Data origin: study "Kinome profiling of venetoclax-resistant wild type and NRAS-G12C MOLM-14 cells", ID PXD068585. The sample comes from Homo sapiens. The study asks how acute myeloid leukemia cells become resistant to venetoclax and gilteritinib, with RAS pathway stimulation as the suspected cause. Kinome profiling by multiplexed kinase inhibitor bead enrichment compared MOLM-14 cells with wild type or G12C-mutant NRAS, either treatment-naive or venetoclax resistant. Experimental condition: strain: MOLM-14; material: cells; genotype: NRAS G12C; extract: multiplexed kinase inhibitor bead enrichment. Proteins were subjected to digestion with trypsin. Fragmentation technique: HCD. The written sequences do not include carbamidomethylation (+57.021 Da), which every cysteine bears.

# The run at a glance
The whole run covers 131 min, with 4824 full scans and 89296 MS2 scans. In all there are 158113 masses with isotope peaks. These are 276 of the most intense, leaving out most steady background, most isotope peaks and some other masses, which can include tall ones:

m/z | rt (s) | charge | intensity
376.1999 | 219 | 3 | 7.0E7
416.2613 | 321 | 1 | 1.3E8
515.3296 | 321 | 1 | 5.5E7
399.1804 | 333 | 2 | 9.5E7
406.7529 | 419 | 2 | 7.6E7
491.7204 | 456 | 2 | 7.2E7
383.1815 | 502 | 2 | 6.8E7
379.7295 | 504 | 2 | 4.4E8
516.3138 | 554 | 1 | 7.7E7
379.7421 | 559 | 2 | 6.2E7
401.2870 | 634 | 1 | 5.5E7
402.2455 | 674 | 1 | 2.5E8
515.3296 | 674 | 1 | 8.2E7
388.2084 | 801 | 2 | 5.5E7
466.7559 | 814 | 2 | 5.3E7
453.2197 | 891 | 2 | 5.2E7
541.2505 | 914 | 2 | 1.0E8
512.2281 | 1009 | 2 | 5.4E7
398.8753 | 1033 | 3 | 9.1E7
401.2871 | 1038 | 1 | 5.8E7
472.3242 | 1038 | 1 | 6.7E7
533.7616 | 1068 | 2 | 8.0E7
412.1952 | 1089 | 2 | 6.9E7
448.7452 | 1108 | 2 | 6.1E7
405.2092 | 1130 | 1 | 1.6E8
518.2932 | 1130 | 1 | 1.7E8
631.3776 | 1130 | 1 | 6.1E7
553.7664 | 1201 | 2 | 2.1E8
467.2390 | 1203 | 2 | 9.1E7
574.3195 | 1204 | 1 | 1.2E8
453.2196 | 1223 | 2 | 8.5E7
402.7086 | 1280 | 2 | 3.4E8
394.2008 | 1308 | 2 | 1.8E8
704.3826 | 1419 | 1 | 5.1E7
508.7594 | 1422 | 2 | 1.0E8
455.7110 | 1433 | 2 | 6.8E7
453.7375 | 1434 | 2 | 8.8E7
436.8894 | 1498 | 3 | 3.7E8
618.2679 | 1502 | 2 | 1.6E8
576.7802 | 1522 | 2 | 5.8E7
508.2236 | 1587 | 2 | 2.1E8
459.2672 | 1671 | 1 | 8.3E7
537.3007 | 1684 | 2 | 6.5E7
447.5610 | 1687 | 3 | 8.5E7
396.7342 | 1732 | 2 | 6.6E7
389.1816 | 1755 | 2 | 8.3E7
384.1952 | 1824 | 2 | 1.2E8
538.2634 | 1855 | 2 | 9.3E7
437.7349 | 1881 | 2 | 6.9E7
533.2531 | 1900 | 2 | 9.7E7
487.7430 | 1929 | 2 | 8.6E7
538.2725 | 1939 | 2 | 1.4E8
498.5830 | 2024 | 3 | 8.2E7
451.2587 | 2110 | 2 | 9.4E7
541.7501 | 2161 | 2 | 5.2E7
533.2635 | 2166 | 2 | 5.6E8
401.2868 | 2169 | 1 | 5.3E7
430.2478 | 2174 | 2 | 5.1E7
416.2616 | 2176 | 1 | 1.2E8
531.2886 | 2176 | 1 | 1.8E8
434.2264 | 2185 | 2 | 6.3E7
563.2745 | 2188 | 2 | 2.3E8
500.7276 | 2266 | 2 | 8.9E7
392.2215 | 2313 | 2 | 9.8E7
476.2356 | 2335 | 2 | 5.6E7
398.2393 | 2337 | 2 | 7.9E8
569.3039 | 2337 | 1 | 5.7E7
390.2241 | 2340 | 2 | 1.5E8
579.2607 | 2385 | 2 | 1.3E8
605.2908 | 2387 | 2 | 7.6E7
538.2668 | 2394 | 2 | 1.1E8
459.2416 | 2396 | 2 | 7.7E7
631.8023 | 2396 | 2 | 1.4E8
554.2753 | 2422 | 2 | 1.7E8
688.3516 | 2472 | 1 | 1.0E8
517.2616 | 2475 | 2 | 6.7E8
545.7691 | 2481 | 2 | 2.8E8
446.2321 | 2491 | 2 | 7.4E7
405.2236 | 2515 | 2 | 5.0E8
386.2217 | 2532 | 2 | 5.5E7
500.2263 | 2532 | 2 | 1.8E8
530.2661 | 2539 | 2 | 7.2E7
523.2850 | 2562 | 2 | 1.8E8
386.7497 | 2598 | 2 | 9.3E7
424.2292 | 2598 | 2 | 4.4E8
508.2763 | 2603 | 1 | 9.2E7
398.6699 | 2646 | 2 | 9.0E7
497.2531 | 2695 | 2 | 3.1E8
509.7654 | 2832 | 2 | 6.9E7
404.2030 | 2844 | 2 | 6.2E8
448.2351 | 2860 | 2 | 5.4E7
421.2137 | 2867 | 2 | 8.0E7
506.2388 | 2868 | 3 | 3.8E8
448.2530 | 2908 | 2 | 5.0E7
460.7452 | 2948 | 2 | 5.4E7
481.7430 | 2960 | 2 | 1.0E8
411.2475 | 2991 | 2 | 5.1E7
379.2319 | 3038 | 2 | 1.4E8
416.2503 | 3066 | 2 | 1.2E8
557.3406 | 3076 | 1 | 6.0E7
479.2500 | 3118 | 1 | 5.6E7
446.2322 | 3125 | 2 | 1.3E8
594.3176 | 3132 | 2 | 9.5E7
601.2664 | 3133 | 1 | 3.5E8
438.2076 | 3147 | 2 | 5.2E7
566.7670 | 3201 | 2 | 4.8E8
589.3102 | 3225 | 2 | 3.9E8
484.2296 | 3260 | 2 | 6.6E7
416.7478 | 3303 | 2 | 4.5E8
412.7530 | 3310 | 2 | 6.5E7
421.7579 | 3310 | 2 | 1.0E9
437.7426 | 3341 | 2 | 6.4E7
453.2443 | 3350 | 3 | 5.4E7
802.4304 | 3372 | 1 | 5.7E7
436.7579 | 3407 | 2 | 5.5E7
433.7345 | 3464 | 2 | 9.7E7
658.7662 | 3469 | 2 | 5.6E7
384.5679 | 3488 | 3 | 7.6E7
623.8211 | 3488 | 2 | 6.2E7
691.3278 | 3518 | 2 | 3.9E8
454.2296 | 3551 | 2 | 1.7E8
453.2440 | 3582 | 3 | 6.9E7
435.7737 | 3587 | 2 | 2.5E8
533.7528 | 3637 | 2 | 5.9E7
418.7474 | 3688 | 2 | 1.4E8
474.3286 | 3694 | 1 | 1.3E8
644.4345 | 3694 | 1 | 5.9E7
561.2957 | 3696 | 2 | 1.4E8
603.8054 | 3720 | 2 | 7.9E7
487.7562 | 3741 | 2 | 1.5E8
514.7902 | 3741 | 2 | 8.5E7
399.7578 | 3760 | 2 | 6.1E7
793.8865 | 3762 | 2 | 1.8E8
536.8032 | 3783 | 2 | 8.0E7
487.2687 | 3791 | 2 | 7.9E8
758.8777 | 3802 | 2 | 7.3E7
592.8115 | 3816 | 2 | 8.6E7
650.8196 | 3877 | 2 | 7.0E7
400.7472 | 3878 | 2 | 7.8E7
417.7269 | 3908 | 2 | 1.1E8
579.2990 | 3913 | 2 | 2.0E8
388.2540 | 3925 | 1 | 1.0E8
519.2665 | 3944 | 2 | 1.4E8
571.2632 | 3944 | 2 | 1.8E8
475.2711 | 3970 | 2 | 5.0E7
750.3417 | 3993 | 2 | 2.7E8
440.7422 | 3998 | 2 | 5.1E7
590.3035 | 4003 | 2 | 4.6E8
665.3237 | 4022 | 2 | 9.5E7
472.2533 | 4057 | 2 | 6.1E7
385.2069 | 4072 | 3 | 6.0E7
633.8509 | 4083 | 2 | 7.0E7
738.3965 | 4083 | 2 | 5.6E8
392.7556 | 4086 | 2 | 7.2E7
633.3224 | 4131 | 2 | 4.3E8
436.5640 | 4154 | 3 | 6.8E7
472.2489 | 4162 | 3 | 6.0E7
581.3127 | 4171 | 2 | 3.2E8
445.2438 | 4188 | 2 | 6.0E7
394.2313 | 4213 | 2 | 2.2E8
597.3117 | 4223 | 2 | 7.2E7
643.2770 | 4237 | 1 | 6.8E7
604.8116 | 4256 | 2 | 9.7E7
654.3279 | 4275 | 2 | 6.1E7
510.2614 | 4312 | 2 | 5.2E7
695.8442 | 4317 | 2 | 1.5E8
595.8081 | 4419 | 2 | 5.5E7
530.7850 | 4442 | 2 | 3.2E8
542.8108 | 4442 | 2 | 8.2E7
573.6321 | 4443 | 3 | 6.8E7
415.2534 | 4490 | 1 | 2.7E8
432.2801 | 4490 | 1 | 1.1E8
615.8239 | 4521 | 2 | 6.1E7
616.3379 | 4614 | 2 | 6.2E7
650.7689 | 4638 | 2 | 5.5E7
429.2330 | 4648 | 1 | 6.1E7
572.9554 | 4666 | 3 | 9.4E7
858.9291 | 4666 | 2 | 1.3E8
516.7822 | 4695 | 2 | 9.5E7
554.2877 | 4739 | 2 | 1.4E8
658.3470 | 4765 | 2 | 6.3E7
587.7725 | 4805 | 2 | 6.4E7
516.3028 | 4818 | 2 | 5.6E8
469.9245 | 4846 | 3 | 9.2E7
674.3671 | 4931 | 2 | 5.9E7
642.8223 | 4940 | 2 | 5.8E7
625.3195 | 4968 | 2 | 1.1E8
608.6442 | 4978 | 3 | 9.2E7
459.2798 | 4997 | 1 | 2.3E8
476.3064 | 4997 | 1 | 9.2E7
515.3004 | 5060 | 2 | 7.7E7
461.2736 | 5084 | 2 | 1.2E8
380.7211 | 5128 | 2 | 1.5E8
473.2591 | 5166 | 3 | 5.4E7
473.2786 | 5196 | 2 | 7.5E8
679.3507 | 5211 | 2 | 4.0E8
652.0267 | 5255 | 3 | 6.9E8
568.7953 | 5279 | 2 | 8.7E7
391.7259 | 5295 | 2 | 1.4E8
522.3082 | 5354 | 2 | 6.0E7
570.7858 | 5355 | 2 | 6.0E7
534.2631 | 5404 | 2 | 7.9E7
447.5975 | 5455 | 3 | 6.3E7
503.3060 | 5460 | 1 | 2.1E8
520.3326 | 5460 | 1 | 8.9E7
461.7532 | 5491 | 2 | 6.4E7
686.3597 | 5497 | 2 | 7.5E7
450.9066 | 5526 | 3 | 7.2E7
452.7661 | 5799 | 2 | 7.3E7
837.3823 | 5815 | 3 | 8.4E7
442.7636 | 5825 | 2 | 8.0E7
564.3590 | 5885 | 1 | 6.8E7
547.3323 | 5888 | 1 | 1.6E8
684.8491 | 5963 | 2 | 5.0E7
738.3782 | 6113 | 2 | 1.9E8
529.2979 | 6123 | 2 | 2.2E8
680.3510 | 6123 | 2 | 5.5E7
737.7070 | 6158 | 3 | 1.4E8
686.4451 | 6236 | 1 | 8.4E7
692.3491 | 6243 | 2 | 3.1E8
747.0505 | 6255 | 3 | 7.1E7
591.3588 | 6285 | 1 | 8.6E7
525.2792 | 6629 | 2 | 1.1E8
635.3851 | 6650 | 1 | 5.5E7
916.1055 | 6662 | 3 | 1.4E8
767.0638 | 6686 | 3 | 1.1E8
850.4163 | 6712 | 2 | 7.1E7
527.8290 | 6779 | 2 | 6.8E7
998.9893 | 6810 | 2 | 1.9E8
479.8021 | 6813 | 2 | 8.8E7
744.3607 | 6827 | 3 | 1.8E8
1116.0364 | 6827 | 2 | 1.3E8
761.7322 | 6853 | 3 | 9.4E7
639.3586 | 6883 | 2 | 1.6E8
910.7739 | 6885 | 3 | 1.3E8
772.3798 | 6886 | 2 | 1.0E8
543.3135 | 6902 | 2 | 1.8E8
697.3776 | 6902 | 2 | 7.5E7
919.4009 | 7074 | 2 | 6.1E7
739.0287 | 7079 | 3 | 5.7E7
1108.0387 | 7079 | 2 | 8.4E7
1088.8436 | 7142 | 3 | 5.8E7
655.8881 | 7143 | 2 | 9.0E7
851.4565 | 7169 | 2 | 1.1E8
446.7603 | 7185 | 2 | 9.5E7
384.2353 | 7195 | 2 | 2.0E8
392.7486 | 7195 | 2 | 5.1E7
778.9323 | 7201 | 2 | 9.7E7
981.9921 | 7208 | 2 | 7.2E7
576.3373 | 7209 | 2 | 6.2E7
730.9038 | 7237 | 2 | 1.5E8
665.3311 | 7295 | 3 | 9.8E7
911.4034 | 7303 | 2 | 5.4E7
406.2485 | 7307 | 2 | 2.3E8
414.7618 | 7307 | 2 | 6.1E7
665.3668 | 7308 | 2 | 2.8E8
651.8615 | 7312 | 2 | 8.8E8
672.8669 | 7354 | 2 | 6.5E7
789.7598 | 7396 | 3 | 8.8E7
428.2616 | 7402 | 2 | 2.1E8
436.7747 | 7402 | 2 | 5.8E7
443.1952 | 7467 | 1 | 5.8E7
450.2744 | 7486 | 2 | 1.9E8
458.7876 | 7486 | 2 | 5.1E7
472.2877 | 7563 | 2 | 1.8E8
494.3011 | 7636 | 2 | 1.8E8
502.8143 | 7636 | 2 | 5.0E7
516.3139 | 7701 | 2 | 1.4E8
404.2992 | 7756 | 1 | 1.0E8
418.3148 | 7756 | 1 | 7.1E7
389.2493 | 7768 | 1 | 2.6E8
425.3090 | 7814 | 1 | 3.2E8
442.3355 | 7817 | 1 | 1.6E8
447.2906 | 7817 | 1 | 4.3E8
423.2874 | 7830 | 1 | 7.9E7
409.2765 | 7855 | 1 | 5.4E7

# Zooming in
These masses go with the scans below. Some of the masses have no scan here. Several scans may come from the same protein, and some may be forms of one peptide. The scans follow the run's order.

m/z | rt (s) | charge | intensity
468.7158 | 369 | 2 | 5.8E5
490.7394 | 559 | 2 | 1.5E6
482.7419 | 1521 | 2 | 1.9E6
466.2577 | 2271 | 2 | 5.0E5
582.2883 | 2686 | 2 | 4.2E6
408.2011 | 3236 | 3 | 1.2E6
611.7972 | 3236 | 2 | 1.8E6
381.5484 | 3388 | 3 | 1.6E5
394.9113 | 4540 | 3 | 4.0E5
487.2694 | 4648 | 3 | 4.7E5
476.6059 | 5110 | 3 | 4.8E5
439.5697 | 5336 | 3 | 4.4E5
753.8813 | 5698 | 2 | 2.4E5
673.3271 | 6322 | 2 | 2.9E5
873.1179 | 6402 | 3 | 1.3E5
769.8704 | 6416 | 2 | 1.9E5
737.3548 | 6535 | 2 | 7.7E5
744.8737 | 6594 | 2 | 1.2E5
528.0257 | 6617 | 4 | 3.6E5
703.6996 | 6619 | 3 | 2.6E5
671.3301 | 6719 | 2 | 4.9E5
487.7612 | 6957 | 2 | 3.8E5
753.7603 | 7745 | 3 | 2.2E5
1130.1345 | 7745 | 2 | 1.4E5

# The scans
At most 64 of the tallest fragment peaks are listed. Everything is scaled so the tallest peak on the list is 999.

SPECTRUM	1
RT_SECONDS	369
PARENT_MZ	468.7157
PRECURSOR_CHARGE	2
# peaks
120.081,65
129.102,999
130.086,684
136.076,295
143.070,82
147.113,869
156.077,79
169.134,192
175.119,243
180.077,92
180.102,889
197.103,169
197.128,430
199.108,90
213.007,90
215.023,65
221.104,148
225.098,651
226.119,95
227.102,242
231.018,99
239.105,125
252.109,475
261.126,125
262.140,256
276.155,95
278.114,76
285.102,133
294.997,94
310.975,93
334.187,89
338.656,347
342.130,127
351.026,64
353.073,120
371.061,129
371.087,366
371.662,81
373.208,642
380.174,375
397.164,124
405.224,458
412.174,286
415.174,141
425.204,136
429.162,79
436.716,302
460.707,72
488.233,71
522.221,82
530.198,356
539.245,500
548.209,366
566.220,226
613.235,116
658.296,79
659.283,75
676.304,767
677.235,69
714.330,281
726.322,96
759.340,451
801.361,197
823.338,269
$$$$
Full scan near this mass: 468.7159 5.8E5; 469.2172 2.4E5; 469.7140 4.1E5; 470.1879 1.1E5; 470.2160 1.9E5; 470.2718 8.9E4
What each peak is: y1 (147.113) | y2 (262.140) | y3 (425.204) | y4 (539.245) | y5 (676.304) | y5++ (338.656) | y6 (823.338) | y6++ (412.174) | b2 (261.126) | y1-H2O (129.102) | y1-NH3 (130.086) | y4-NH3 (522.221) | y5-H2O (658.296) | y5-NH3 (659.283) | y6-CH4SO (759.340) | b2-CH4SO (197.128) | b3-CH4SO (334.187) | b3-H2O (380.174) | b6-CH4SO (726.322) | p-CH4SO++ (436.716) | HNY internal (415.174) | HNYD internal (530.198) | Imm-Y (136.076)
Putative peptide: IM[Oxidation]HNYDK
P(correct): 99%
Lower-ranked matches: none
Likely interfering peptide: HSPEDPEK, 2+, precursor 469.71. Ions: b2 (225.098) | y2 (276.155) | y3 (373.208) | y4 (488.233) | b5 (566.220) | y6 (714.330) | y7 (801.361)

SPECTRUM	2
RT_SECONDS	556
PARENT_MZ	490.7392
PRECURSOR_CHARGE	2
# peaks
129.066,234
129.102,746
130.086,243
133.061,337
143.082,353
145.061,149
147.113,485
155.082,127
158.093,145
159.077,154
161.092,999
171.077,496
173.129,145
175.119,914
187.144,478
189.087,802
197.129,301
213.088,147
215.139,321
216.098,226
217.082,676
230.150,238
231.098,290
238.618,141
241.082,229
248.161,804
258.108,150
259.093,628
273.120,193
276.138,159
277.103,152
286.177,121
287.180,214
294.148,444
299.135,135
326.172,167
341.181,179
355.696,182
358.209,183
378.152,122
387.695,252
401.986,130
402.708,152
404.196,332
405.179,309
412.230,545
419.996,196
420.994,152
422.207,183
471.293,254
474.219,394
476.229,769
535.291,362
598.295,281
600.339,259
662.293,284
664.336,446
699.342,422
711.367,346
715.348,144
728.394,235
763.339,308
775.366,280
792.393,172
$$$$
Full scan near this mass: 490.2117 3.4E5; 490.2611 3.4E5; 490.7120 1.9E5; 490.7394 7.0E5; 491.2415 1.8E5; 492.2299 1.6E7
What each peak is: y1 (147.113) | y2 (294.148) | y3 (422.207) | y4 (535.291) | y5 (664.336) | y6 (792.393) | b2 (189.087) | y1-H2O (129.102) | y1-NH3 (130.086) | y2-CH4SO (230.150) | y2-H2O (276.138) | y3-CH4SO (358.209) | y3-H2O (404.196) | y3-NH3 (405.179) | y4-CH4SO (471.293) | y5-CH4SO (600.339) | y6-CH4SO (728.394) | y6-NH3 (775.366) | y6-H2O++ (387.695) | b2-H2O (171.077) | b3-H2O (299.135) | a2 (161.092)
Putative peptide: TSQEIQM[Oxidation]K
P(correct): 50%
Lower-ranked matches: TSQELQM[Oxidation]K (prob. 50%)
The sequence fits with Ile and with Leu.

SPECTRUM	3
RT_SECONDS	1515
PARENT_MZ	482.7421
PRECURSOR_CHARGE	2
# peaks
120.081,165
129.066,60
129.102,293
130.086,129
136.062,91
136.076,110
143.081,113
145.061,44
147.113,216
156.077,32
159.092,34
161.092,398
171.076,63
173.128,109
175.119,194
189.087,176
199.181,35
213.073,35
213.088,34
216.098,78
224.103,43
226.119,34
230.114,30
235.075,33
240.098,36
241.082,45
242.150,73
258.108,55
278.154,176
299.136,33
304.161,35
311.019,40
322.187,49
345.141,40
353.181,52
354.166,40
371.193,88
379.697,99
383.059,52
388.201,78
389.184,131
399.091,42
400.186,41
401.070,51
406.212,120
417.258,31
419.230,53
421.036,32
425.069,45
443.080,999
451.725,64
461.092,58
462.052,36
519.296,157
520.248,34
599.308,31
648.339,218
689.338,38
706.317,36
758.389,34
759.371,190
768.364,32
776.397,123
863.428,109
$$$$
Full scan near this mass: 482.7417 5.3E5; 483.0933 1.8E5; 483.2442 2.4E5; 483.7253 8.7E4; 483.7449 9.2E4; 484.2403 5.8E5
What each peak is: y1 (147.113) | y2 (278.154) | y3 (406.212) | y4 (519.296) | y5 (648.339) | y6 (776.397) | y7 (863.428) | b2 (189.087) | y1-H2O (129.102) | y1-NH3 (130.086) | y3-H2O (388.201) | y3-NH3 (389.184) | y6-H2O (758.389) | y6-NH3 (759.371) | y6-H2O++ (379.697) | b2-H2O (171.076) | b3-H2O (299.136) | a2 (161.092) | SQE internal (345.141) | QEI-H2O internal (353.181) | QEI internal (371.193)
Putative peptide: TSQEIQMK
P(correct): 50%
Lower-ranked matches: TSQELQMK (prob. 50%)
The sequence fits with Ile and with Leu.

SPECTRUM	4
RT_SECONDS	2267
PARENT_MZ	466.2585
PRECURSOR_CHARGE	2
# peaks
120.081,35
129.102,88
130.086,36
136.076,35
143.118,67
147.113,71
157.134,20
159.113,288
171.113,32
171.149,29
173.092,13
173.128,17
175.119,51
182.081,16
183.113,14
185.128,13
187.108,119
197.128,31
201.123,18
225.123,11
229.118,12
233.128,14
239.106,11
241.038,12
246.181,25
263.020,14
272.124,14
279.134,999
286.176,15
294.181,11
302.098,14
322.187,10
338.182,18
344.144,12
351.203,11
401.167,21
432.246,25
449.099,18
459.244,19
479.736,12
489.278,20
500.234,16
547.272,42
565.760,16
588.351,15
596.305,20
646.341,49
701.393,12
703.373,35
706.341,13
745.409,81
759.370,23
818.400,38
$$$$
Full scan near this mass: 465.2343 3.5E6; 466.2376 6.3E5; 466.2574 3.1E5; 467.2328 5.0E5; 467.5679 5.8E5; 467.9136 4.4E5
What each peak is: y1 (147.113) | y2 (246.181) | y4 (432.246) | y5 (547.272) | y6 (646.341) | y7 (745.409) | b2 (187.108) | b3 (286.176) | y1-H2O (129.102) | y1-NH3 (130.086) | a2 (159.113) | VDG internal (272.124) | DGE internal (302.098) | VDGE internal (401.167)
Putative peptide: SVVVDGEVK
P(correct): 99%
Lower-ranked matches: none

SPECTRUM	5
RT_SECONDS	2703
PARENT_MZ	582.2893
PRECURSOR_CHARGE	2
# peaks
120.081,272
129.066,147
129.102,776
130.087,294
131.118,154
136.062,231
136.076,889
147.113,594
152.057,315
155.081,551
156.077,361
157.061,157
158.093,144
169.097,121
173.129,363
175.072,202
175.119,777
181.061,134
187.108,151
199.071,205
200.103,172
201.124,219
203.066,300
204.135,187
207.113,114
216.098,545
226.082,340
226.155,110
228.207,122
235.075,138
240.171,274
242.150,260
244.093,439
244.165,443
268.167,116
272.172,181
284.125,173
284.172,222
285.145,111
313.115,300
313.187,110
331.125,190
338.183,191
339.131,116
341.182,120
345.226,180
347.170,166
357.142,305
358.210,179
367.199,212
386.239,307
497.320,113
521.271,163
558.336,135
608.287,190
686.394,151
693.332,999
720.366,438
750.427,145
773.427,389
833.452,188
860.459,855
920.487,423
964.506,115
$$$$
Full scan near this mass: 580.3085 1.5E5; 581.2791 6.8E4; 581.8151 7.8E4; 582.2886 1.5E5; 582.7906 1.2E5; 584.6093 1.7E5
What each peak is: y1 (147.113) | y2 (244.165) | y3 (358.210) | y4 (521.271) | y6 (720.366) | y7 (833.452) | y8 (920.487) | b2 (244.093) | b3 (331.125) | y1-H2O (129.102) | y1-NH3 (130.087) | y2-H2O (226.155) | y3-NH3 (341.182) | b2-H2O (226.082) | b3-H2O (313.115) | a2 (216.098) | LAQ internal (313.187) | Imm-Y (136.076)
Putative peptide: NESLAQYNPK
P(correct): 99%
Lower-ranked matches: none

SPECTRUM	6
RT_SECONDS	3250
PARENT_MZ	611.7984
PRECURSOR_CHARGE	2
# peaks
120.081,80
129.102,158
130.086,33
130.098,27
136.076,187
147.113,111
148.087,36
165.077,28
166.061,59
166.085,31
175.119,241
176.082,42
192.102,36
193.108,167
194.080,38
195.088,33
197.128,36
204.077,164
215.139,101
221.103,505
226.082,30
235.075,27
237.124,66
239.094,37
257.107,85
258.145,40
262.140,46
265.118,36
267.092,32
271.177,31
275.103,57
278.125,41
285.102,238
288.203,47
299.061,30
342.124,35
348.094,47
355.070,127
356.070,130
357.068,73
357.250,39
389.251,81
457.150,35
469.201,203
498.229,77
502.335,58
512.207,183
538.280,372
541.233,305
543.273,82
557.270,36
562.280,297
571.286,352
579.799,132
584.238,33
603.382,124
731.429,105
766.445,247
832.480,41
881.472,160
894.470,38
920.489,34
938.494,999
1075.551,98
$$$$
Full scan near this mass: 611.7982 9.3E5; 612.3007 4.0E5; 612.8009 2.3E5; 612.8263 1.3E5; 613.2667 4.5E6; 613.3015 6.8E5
What each peak is: y1 (175.119) | y2 (288.203) | y3 (389.251) | y4 (502.335) | y5 (603.382) | y6 (766.445) | y7 (881.472) | y8 (938.494) | y9 (1075.551) | y9++ (538.280) | b2 (285.102) | b3 (342.124) | b4 (457.150) | y2-NH3 (271.177) | y8-H2O (920.489) | b2-CH4SO (221.103) | b2-H2O (267.092) | b3-CH4SO (278.125) | a2 (257.107) | p-CH4SO++ (579.799) | HG internal (195.088) | TL-H2O internal (197.128) | TL internal (215.139) | YT-CO internal (237.124) | YT internal (265.118) | Imm-Y (136.076)
Putative peptide: M[Oxidation]HGDYTLTLR
P(correct): 99%
Lower-ranked matches: none

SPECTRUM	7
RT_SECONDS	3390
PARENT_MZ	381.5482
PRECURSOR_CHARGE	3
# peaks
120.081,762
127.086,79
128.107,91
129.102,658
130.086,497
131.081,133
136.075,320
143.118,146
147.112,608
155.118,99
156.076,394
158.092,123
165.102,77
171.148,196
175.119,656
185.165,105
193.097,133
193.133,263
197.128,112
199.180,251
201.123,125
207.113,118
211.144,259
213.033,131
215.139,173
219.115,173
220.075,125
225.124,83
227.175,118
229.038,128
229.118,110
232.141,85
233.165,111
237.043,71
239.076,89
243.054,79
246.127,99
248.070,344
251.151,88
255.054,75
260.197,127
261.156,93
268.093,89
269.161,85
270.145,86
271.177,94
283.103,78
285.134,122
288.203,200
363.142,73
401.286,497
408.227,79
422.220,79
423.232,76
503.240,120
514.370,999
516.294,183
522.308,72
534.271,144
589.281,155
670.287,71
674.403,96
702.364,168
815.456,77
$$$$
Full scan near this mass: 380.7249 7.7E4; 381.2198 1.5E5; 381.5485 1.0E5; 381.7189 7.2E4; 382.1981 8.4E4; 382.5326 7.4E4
What each peak is: y1 (175.119) | y4 (589.281) | y5 (702.364) | y6 (815.456) | y6++ (408.227) | y1-NH3 (158.092) | a2 (171.148) | Imm-Y (136.075)
Putative peptide: VVELINHYR
P(correct): 50%
Lower-ranked matches: HSSRCLLLR as its M+1 isotope (prob. 10%); something unlisted (prob. 40%)
Different peptides fit this precursor.

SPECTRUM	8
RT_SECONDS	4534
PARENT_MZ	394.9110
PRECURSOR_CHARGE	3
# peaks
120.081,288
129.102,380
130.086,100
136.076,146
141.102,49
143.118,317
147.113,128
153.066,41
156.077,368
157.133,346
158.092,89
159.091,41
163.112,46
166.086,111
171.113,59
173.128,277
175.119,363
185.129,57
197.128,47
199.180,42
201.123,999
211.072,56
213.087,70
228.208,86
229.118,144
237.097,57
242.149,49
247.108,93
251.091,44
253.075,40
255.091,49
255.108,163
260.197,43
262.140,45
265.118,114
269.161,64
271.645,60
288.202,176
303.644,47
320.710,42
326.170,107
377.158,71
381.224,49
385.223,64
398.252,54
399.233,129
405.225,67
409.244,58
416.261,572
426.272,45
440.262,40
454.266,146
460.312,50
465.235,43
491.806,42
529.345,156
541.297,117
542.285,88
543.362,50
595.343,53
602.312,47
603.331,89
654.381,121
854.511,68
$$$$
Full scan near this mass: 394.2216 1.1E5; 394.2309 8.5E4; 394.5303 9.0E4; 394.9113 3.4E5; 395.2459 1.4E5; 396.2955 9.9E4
What each peak is: y1 (175.119) | y2 (288.202) | y3 (416.261) | y4 (529.345) | y7 (854.511) | y8++ (491.806) | b2 (201.123) | b4 (426.272) | b5 (541.297) | b6 (654.381) | y1-NH3 (158.092) | y3-H2O (398.252) | y3-NH3 (399.233) | b4-NH3 (409.244) | a2 (173.128) | PDL internal (326.170) | IKPD internal (454.266)
Putative peptide: SIKPDLIQLR
P(correct): 99%
Lower-ranked matches: none

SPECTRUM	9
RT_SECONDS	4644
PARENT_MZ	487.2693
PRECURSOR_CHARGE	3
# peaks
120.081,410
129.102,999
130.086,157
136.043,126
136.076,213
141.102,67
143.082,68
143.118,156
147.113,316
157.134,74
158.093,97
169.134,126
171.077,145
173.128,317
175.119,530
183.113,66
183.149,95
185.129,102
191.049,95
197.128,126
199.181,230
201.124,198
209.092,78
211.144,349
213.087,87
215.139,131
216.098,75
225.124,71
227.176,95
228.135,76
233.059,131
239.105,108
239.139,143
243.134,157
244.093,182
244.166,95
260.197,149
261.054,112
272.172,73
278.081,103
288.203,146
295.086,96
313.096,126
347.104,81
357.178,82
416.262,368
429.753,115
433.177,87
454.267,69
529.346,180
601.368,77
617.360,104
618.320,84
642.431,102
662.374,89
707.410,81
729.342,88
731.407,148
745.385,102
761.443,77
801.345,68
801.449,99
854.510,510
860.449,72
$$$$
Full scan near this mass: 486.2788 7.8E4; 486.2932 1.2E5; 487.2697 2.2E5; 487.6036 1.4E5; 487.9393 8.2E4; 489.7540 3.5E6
Against scan 8, this peptide measures about 277.07 Da heavier. The peaks in common include scan 8's y1, y2, y3, y4 and y7.
What each peak is: y1 (175.119) | y2 (288.203) | y3 (416.262) | y4 (529.346) | y5 (642.431) | y7 (854.510) | b2 (278.081) | y1-NH3 (158.093) | b2-NH3 (261.054) | b3-H2O (347.104) | b7-NH3 (801.345) | a1 (136.043) | IKPD internal (454.267)
Putative peptide: M[Dioxidation]NSIKPDLIQLR
P(correct): 85%
Lower-ranked matches: something unlisted (prob. 15%)

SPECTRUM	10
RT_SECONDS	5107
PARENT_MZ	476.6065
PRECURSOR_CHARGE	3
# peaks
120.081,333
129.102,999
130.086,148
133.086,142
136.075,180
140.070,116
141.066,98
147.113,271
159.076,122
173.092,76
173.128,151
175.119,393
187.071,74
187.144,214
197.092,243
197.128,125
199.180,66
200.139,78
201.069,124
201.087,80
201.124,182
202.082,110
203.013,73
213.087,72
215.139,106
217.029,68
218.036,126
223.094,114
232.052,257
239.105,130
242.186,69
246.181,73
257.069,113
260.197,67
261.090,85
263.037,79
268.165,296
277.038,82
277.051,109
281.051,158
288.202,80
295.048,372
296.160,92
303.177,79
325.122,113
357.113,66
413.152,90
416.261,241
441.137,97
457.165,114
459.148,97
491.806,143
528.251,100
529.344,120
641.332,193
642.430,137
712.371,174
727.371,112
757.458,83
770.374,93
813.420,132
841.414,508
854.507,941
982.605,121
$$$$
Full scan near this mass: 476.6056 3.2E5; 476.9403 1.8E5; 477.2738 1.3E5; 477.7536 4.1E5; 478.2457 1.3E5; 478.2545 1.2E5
Against scan 9, this peptide measures about 31.99 Da lighter. The peaks in common include scan 9's y1, y2, y3, y4, y5 and y7.
What each peak is: y1 (175.119) | y2 (288.202) | y3 (416.261) | y4 (529.344) | y5 (642.430) | y6 (757.458) | y7 (854.507) | y8 (982.605) | y8++ (491.806)
Putative peptide: MNSIKPDLIQLR
P(correct): 99%
Lower-ranked matches: none

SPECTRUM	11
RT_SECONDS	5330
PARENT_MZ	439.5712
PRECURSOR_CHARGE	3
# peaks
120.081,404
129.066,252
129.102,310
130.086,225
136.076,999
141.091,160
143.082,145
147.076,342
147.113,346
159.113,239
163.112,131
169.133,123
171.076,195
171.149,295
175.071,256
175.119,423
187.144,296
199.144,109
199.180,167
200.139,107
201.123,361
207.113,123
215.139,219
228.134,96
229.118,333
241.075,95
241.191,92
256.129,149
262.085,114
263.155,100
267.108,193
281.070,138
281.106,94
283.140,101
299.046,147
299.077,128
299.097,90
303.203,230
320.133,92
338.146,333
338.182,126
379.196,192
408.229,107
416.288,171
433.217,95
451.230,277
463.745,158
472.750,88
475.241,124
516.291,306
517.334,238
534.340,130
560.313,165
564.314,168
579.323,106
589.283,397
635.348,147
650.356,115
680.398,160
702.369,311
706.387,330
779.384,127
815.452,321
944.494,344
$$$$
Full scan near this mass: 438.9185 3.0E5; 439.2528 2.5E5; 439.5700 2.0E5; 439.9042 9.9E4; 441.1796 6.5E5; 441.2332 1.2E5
What each peak is: y1 (175.119) | y2 (338.182) | y3 (475.241) | y4 (589.283) | y5 (702.369) | y6 (815.452) | y6++ (408.229) | y7 (944.494) | y7++ (472.750) | b2 (175.071) | y7-H2O++ (463.745) | b3-H2O (256.129) | a2 (147.076) | Imm-Y (136.076)
Putative peptide: SSVVELINHYR
P(correct): 99%
Lower-ranked matches: none

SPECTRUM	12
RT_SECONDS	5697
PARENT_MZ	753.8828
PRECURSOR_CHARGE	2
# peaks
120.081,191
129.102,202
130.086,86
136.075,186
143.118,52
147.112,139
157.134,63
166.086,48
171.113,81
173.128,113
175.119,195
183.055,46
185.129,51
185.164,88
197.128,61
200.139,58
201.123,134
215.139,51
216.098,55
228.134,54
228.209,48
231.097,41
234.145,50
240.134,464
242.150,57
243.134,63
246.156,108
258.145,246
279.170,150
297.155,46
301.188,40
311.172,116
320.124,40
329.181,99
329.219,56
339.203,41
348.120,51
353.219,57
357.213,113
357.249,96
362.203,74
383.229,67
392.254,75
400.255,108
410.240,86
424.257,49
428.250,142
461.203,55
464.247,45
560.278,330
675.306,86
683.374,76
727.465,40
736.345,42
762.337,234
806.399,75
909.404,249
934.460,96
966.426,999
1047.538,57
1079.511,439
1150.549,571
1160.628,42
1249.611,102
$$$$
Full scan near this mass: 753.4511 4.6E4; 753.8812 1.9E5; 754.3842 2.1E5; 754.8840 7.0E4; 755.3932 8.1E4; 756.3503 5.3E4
What each peak is: y1 (175.119) | y2 (246.156) | y5 (560.278) | y6 (675.306) | y7 (762.337) | y8 (909.404) | y9 (966.426) | y10 (1079.511) | y11 (1150.549) | y12 (1249.611) | b3 (258.145) | b4 (357.213) | b5 (428.250) | b3-H2O (240.134) | b4-H2O (339.203) | b5-H2O (410.240) | a4 (329.219) | a5 (400.255) | VA-CO internal (143.118) | AL-CO internal (157.134) | VA internal (171.113) | SL-CO internal (173.128) | AL internal (185.129) | SL internal (201.123) | ALG internal (242.150) | Imm-F (120.081)
Putative peptide: GSLVALGFSDGQEAR
P(correct): 99%
Lower-ranked matches: none

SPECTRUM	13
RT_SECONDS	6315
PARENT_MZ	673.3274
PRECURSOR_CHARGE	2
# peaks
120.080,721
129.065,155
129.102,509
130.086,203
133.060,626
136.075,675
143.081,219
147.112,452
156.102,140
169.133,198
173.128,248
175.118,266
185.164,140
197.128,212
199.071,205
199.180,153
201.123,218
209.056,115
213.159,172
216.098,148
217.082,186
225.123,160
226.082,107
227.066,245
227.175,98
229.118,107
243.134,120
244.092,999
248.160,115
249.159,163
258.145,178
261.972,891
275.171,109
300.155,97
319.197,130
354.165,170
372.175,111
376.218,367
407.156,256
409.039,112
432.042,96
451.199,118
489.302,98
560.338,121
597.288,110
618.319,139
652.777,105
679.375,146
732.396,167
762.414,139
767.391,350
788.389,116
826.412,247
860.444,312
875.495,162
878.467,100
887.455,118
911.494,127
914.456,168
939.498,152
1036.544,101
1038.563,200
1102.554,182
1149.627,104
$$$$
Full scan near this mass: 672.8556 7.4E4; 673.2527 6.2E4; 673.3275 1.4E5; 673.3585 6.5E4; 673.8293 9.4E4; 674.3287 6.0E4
What each peak is: y1 (147.112) | y2 (275.171) | y3 (376.218) | y4 (489.302) | y5 (679.375) | y6 (826.412) | y7 (939.498) | y8 (1102.554) | b2 (244.092) | b3 (407.156) | y1-H2O (129.102) | y1-NH3 (130.086) | y2-NH3 (258.145) | y6-CH4SO (762.414) | y7-CH4SO (875.495) | y8-CH4SO (1038.563) | b2-H2O (226.082) | b2-NH3 (227.066) | a2 (216.098) | LM[Oxidation]W[Trp->Kynurenin] internal (451.199) | Imm-Y (136.075)
Putative peptide: DQYLM[Oxidation]W[Trp->Kynurenin]LTQK
P(correct): 90%
Lower-ranked matches: none

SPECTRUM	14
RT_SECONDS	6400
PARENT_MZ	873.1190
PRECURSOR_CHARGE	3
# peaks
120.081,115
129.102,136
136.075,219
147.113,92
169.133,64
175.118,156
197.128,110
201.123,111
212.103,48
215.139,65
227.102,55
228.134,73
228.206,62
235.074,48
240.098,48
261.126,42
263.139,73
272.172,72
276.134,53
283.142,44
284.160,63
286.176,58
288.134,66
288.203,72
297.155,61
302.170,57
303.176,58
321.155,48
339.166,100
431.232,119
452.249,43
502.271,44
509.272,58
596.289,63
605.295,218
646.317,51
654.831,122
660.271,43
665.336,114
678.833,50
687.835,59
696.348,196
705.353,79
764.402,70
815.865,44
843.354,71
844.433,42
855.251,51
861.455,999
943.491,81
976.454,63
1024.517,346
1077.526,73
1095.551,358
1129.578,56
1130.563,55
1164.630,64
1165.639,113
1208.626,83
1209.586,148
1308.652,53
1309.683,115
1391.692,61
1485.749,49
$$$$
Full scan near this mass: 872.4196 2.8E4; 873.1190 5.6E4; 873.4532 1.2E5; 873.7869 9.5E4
What each peak is: y1 (175.118) | y2 (303.176) | y3 (431.232) | y4 (502.271) | y5 (665.336) | y6 (764.402) | y7 (861.455) | y8 (1024.517) | y11 (1309.683) | b3 (302.170) | b11 (1209.586) | b11++ (605.295) | b12 (1308.652) | b12++ (654.831) | b13++ (705.353) | y7-NH3 (844.433) | b3-H2O (284.160) | b10-H2O (1077.526) | b11-H2O++ (596.289) | b12-NH3++ (646.317) | b13-H2O (1391.692) | b13-H2O++ (696.348) | PV-CO internal (169.133) | PV internal (197.128) | SL internal (201.123) | TL internal (215.139) | VQ internal (228.134) | VY internal (263.139) | TLA internal (286.176) | Imm-Y (136.075)
Putative peptide: TSLVQHNDSLNVTLAYPVYAQQR
P(correct): 98%
Lower-ranked matches: none

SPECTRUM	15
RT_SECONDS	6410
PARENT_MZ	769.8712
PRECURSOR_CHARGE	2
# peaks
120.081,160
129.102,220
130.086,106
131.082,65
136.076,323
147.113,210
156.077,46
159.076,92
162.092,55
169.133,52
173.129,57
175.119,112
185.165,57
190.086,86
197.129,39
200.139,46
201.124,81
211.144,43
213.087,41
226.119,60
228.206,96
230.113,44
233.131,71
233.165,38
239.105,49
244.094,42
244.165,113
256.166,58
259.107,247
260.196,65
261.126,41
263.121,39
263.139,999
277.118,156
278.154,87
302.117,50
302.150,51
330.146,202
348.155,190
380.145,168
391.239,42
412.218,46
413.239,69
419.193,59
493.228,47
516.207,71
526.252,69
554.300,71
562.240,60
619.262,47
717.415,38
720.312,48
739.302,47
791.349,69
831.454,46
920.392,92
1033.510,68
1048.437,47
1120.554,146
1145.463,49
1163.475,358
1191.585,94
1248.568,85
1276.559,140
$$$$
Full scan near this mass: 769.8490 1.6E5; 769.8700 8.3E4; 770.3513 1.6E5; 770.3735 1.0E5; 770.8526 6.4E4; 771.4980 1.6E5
What each peak is: y1 (147.113) | y2 (260.196) | y6 (717.415) | y7 (831.454) | y9 (1033.510) | y10 (1120.554) | y11 (1191.585) | b1 (190.086) | b2 (277.118) | b3 (348.155) | b4 (419.193) | y1-H2O (129.102) | y1-NH3 (130.086) | b2-H2O (259.107) | b3-H2O (330.146) | a1 (162.092) | SAA internal (230.113) | Imm-F (120.081)
Putative peptide: [Acetyl]-FSAASSDNTENLIK
P(correct): 85%
Lower-ranked matches: something unlisted (prob. 15%)

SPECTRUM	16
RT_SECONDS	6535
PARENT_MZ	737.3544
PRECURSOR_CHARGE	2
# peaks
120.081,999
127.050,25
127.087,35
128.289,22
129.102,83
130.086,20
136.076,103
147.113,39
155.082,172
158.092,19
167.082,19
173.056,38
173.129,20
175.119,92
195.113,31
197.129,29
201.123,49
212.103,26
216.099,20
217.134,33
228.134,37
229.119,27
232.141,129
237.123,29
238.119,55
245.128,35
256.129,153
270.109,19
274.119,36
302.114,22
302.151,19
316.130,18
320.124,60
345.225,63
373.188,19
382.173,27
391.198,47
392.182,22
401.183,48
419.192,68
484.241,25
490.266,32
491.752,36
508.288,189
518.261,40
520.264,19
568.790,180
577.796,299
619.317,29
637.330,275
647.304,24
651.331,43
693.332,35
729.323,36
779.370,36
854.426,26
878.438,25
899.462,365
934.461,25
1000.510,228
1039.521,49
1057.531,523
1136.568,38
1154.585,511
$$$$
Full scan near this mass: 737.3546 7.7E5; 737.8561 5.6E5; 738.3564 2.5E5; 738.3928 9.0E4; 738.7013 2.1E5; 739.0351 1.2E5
What each peak is: y1 (175.119) | y2 (232.141) | y3 (345.225) | y4 (508.288) | y5 (637.330) | y7 (899.462) | y8 (1000.510) | y9 (1057.531) | y10 (1154.585) | y10++ (577.796) | y11++ (651.331) | b2 (173.056) | b3 (320.124) | y1-NH3 (158.092) | y5-H2O (619.317) | y8-H2O++ (491.752) | y9-H2O (1039.521) | y9-H2O++ (520.264) | y10-H2O (1136.568) | y10-H2O++ (568.790) | b3-H2O (302.114) | PG-CO internal (127.087) | PG internal (155.082) | VE-CO internal (201.123) | FP-CO internal (217.134) | VE internal (229.119) | PGT-H2O internal (238.119) | FP internal (245.128) | PGT internal (256.129) | FPG internal (302.151) | YVE internal (392.182) | PGTY internal (419.192) | PGTYV internal (518.261) | PGTYVE internal (647.304) | Imm-F (120.081) | Imm-Y (136.076)
Putative peptide: GDFPGTYVEYIGR
P(correct): 99%
Lower-ranked matches: none

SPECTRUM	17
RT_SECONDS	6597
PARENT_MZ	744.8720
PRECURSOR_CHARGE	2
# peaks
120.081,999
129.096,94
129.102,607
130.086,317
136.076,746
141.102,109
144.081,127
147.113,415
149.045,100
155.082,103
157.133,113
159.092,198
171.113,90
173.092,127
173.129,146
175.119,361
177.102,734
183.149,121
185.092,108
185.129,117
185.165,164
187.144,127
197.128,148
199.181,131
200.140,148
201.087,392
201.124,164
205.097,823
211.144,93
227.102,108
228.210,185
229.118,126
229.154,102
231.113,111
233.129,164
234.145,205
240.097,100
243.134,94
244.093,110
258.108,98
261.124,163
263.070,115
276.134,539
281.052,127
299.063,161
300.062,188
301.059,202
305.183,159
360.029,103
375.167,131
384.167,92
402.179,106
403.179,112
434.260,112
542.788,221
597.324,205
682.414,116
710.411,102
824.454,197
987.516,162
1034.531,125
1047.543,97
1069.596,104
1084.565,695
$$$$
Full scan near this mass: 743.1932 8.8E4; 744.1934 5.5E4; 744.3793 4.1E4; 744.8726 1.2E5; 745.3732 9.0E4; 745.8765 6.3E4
What each peak is: y1 (147.113) | y4 (434.260) | y5 (597.324) | y6 (710.411) | y7 (824.454) | y8 (987.516) | y9 (1084.565) | y9++ (542.788) | b2 (205.097) | b3 (276.134) | y1-H2O (129.102) | y1-NH3 (130.086) | a2 (177.102) | AE-CO internal (173.092) | SL-CO internal (173.129) | AE internal (201.087) | SL internal (201.124) | EP internal (227.102) | PY-CO internal (233.129) | PY internal (261.124) | PYN internal (375.167) | Imm-F (120.081) | Imm-Y (136.076)
Putative peptide: GFAEPYNLYSSLK
P(correct): 99%
Lower-ranked matches: none

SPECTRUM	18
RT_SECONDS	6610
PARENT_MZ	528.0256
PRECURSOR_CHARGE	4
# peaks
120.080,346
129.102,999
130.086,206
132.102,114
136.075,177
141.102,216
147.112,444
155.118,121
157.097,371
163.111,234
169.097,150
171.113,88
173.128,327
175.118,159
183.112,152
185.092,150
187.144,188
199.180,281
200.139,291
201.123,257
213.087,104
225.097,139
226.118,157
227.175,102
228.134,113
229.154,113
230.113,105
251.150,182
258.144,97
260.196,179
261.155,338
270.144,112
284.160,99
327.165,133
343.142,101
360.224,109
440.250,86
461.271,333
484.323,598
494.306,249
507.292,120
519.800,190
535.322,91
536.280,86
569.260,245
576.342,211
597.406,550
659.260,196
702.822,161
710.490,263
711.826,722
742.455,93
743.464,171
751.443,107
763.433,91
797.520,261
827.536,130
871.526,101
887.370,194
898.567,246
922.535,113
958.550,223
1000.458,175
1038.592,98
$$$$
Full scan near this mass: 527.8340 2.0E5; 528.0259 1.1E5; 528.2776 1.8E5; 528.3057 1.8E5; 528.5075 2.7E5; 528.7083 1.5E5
What each peak is: y1 (147.112) | y2 (261.155) | y3 (360.224) | y4 (461.271) | b5 (659.260) | b7 (887.370) | b8 (1000.458) | b9++ (569.260) | b12++ (711.826) | y1-H2O (129.102) | y1-NH3 (130.086) | b12-H2O++ (702.822)
Putative peptide: EREEDIDLHLGDILTVNK
P(correct): 99%
Lower-ranked matches: none
Likely interfering peptide: GVTSILPVLR, 2+, precursor 527.83. Ions: b2 (157.097) | y1 (175.118) | b3 (258.144) | y4 (484.323) | y5 (597.406) | y6 (710.490) | y7 (797.520) | y8 (898.567)

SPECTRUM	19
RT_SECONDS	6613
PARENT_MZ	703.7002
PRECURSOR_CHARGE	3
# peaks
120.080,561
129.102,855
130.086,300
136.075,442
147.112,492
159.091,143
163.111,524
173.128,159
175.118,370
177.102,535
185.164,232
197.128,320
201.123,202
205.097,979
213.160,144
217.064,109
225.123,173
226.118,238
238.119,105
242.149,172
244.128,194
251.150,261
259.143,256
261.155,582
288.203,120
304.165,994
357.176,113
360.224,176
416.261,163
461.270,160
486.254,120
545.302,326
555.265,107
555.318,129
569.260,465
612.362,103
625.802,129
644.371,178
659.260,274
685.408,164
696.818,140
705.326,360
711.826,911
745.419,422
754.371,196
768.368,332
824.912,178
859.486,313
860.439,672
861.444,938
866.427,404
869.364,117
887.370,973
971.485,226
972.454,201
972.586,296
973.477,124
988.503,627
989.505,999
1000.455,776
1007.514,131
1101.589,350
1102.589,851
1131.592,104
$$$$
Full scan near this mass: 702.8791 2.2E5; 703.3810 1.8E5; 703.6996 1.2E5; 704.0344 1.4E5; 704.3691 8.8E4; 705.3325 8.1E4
The same neutral mass as scan 18, at another charge and at about the same time. The peaks in common include scan 18's b7, b8, b9++, b12++, y1, y2, y3 and y4.
What each peak is: y1 (147.112) | y2 (261.155) | y3 (360.224) | y4 (461.270) | y8 (859.486) | y10++ (555.318) | b5 (659.260) | b7 (887.370) | b8 (1000.455) | b9++ (569.260) | b10++ (625.802) | b12++ (711.826) | b13++ (768.368) | b14++ (824.912) | y1-H2O (129.102) | y1-NH3 (130.086) | y2-NH3 (244.128) | b7-H2O (869.364) | b15-H2O++ (866.427) | b17-NH3++ (973.477) | a8 (972.454)
Putative peptide: EREEDIDLHLGDILTVNK
P(correct): 99%
Lower-ranked matches: none

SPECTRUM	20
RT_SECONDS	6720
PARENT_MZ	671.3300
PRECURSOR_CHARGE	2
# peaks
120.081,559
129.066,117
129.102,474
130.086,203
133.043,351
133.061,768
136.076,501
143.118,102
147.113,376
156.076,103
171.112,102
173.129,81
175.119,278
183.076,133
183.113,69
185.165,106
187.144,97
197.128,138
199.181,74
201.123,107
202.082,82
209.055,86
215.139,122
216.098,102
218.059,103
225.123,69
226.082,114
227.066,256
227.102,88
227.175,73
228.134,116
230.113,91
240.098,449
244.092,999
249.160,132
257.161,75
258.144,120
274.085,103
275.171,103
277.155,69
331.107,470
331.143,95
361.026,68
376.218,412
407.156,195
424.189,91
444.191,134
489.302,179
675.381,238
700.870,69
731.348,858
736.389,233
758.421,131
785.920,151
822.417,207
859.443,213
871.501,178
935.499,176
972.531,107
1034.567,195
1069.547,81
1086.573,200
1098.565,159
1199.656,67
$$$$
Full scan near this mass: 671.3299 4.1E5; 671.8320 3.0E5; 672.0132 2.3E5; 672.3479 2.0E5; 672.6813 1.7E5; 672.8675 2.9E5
Relative to scan 13, this peptide measures about 3.99 Da lighter. Shared peaks include scan 13's b2, b3, y1, y2, y3 and y4. Shifted by that mass: scan 13's y5 to 675.381, y6 to 822.417, y7 to 935.499, y8 to 1098.565.
What each peak is: y1 (147.113) | y2 (275.171) | y3 (376.218) | y4 (489.302) | y5 (675.381) | y6 (822.417) | y7 (935.499) | y8 (1098.565) | b2 (244.092) | b3 (407.156) | y1-H2O (129.102) | y1-NH3 (130.086) | y2-H2O (257.161) | y2-NH3 (258.144) | y6-CH4SO (758.421) | y7-CH4SO (871.501) | y8-CH4SO (1034.567) | b2-H2O (226.082) | b2-NH3 (227.066) | a2 (216.098) | YLM[Oxidation] internal (424.189) | Imm-Y (136.076)
Putative peptide: DQYLM[Oxidation]WLTQK
P(correct): 99%
Lower-ranked matches: none

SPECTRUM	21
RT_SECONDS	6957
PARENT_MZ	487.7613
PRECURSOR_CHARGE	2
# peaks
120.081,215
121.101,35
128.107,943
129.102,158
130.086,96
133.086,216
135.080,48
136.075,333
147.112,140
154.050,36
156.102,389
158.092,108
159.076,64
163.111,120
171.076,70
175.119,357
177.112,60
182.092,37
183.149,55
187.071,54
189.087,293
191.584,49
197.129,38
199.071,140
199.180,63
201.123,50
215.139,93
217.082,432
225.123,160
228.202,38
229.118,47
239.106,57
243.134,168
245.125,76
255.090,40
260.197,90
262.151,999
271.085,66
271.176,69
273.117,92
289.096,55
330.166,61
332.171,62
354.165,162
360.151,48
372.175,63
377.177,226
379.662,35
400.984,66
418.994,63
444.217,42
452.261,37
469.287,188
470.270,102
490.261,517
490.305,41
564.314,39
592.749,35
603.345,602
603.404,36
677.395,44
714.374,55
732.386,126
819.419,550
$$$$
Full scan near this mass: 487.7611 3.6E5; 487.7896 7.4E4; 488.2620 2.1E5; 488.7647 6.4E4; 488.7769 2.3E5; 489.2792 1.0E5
What each peak is: y1 (175.119) | y2 (262.151) | y3 (377.177) | y4 (490.261) | y5 (603.345) | y6 (732.386) | y7 (819.419) | b1 (156.102) | b2 (243.134) | b3 (372.175) | y1-NH3 (158.092) | y2-NH3 (245.125) | y3-NH3 (360.151) | y6-H2O (714.374) | b2-H2O (225.123) | b3-H2O (354.165) | a1 (128.107) | a2 (215.139) | SE-CO internal (189.087) | SE-H2O internal (199.071) | ID-CO internal (201.123) | SE internal (217.082) | ID internal (229.118) | SEI internal (330.166)
Putative peptide: [Acetyl]-ISEIIDSR
P(correct): 90%
Lower-ranked matches: none

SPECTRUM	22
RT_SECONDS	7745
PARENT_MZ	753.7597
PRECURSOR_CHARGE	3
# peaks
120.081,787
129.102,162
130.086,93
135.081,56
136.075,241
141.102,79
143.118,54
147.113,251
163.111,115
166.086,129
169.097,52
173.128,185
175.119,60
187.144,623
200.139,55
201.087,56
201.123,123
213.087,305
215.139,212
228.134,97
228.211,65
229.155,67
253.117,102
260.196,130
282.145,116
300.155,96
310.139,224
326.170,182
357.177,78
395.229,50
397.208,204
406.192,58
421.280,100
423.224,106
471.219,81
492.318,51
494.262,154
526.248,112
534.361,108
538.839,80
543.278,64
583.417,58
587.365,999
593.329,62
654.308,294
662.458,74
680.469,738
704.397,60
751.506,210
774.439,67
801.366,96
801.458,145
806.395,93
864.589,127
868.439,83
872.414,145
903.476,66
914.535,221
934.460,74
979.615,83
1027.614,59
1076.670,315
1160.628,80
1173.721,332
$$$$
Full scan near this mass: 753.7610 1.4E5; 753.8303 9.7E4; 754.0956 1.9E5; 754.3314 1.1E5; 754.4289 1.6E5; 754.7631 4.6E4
What each peak is: y1 (147.113) | y2 (260.196) | y3++ (187.144) | y5 (583.417) | y6 (680.469) | y7 (751.506) | y8 (864.589) | y9 (979.615) | y10 (1076.670) | y10++ (538.839) | y11 (1173.721) | y11++ (587.365) | b2 (215.139) | b8 (868.439) | y1-H2O (129.102) | y1-NH3 (130.086) | b6-H2O (593.329) | AP-CO internal (141.102) | AP internal (169.097) | AE internal (201.087) | PD internal (213.087) | DLA internal (300.155) | PPD internal (310.139) | LPD internal (326.170) | PDLA internal (397.208) | PPLL internal (421.280) | PPDI internal (423.224) | PPDIA internal (494.262) | PDLAE internal (526.248) | PPLLI internal (534.361) | PDLAEQ internal (654.308) | Imm-F (120.081)
Putative peptide: TLPDLAEQFAPPDIAPPLLIK
P(correct): 99%
Lower-ranked matches: none

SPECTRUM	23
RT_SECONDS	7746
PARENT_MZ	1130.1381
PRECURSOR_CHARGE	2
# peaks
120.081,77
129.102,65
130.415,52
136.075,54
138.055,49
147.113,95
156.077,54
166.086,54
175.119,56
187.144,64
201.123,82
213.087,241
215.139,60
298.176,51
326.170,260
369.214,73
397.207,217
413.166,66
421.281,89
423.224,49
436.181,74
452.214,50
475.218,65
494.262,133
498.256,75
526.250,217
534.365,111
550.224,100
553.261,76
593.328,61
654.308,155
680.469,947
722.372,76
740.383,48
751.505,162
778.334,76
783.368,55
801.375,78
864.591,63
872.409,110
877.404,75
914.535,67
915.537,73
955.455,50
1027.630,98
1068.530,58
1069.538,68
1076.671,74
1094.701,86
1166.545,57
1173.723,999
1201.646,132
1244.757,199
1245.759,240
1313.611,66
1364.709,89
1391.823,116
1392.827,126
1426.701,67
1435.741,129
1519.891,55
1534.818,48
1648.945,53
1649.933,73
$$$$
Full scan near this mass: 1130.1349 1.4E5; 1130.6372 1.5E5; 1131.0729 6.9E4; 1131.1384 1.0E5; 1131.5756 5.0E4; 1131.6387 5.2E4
The same neutral mass as scan 22, in a different charge state and at about the same time. Recurring here: that scan's b2, y1, y6, y7, y8, y10 and y11.
What each peak is: y1 (147.113) | y6 (680.469) | y7 (751.505) | y8 (864.591) | y10 (1076.671) | y11 (1173.723) | y12 (1244.757) | y13 (1391.823) | y14 (1519.891) | y15 (1648.945) | b2 (215.139) | b7 (740.383) | y1-H2O (129.102) | b6-H2O (593.328) | b7-H2O (722.372) | b10-H2O (1068.530) | a2 (187.144) | PD internal (213.087) | LPD internal (326.170) | PDLA internal (397.207) | PPLL internal (421.281) | PPDI internal (423.224) | PPDIA internal (494.262) | PDLAE internal (526.250) | PPLLI internal (534.365) | PDLAEQ internal (654.308) | Imm-F (120.081) | b10-H2O iso1 (1069.538) | y12 iso1 (1245.759) | y13 iso1 (1392.827)
Putative peptide: TLPDLAEQFAPPDIAPPLLIK
P(correct): 98%
Lower-ranked matches: none

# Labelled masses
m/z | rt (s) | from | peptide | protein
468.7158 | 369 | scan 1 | IM[Oxidation]HNYDK | PIK3R1
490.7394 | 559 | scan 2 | TSQEIQM[Oxidation]K (I or L uncertain) | PIK3R1 (or a close relative)
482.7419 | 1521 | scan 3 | TSQEIQMK (I or L uncertain) | PIK3R1 (or a close relative)
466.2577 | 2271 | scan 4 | SVVVDGEVK | PIK3R1
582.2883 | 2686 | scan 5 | NESLAQYNPK | PIK3R1
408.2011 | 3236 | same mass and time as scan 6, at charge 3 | M[Oxidation]HGDYTLTLR | PIK3R1
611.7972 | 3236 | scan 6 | M[Oxidation]HGDYTLTLR | PIK3R1
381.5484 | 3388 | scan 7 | VVELINHYR (uncertain) | PIK3R1, if the peptide is right
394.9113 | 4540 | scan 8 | SIKPDLIQLR | PIK3R1 (or a close relative)
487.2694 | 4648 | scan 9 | M[Dioxidation]NSIKPDLIQLR | PIK3R1 (or a close relative)
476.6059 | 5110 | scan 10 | MNSIKPDLIQLR | PIK3R1 (or a close relative)
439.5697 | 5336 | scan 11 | SSVVELINHYR | PIK3R1
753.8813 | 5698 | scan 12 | GSLVALGFSDGQEAR | PIK3R1
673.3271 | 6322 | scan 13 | DQYLM[Oxidation]W[Trp->Kynurenin]LTQK | PIK3R1
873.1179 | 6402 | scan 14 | TSLVQHNDSLNVTLAYPVYAQQR | PIK3R1
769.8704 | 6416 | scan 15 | [Acetyl]-FSAASSDNTENLIK | PIK3R1
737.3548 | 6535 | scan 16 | GDFPGTYVEYIGR | PIK3R1
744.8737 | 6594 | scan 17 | GFAEPYNLYSSLK | PIK3R1 (or a close relative)
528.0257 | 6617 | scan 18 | EREEDIDLHLGDILTVNK | PIK3R1
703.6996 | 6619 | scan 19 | EREEDIDLHLGDILTVNK | PIK3R1
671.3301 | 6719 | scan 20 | DQYLM[Oxidation]WLTQK | PIK3R1
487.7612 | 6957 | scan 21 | [Acetyl]-ISEIIDSR | PIK3R1
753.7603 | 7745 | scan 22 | TLPDLAEQFAPPDIAPPLLIK | PIK3R1
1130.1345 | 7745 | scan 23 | TLPDLAEQFAPPDIAPPLLIK | PIK3R1

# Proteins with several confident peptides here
- Scans 1, 2, 3, 4, 5, 6, 8, 9, 10, 11, 12, 13, 14, 15, 16, 17, 18, 19, 20, 21, 22 and 23: 17 peptides of Phosphatidylinositol 3-kinase regulatory subunit alpha (PIK3R1, P27986). These scans cover residues 17-49, 67-79, 114-134, 275-288, 364-373, 399-419, 473-480, 524-530, 535-542, 563-574, 578-587, 660-668, 680-692 and 701-723 of its 724 residues. 4 of the peptides could also come from a close relative. Scan 7 may belong here too.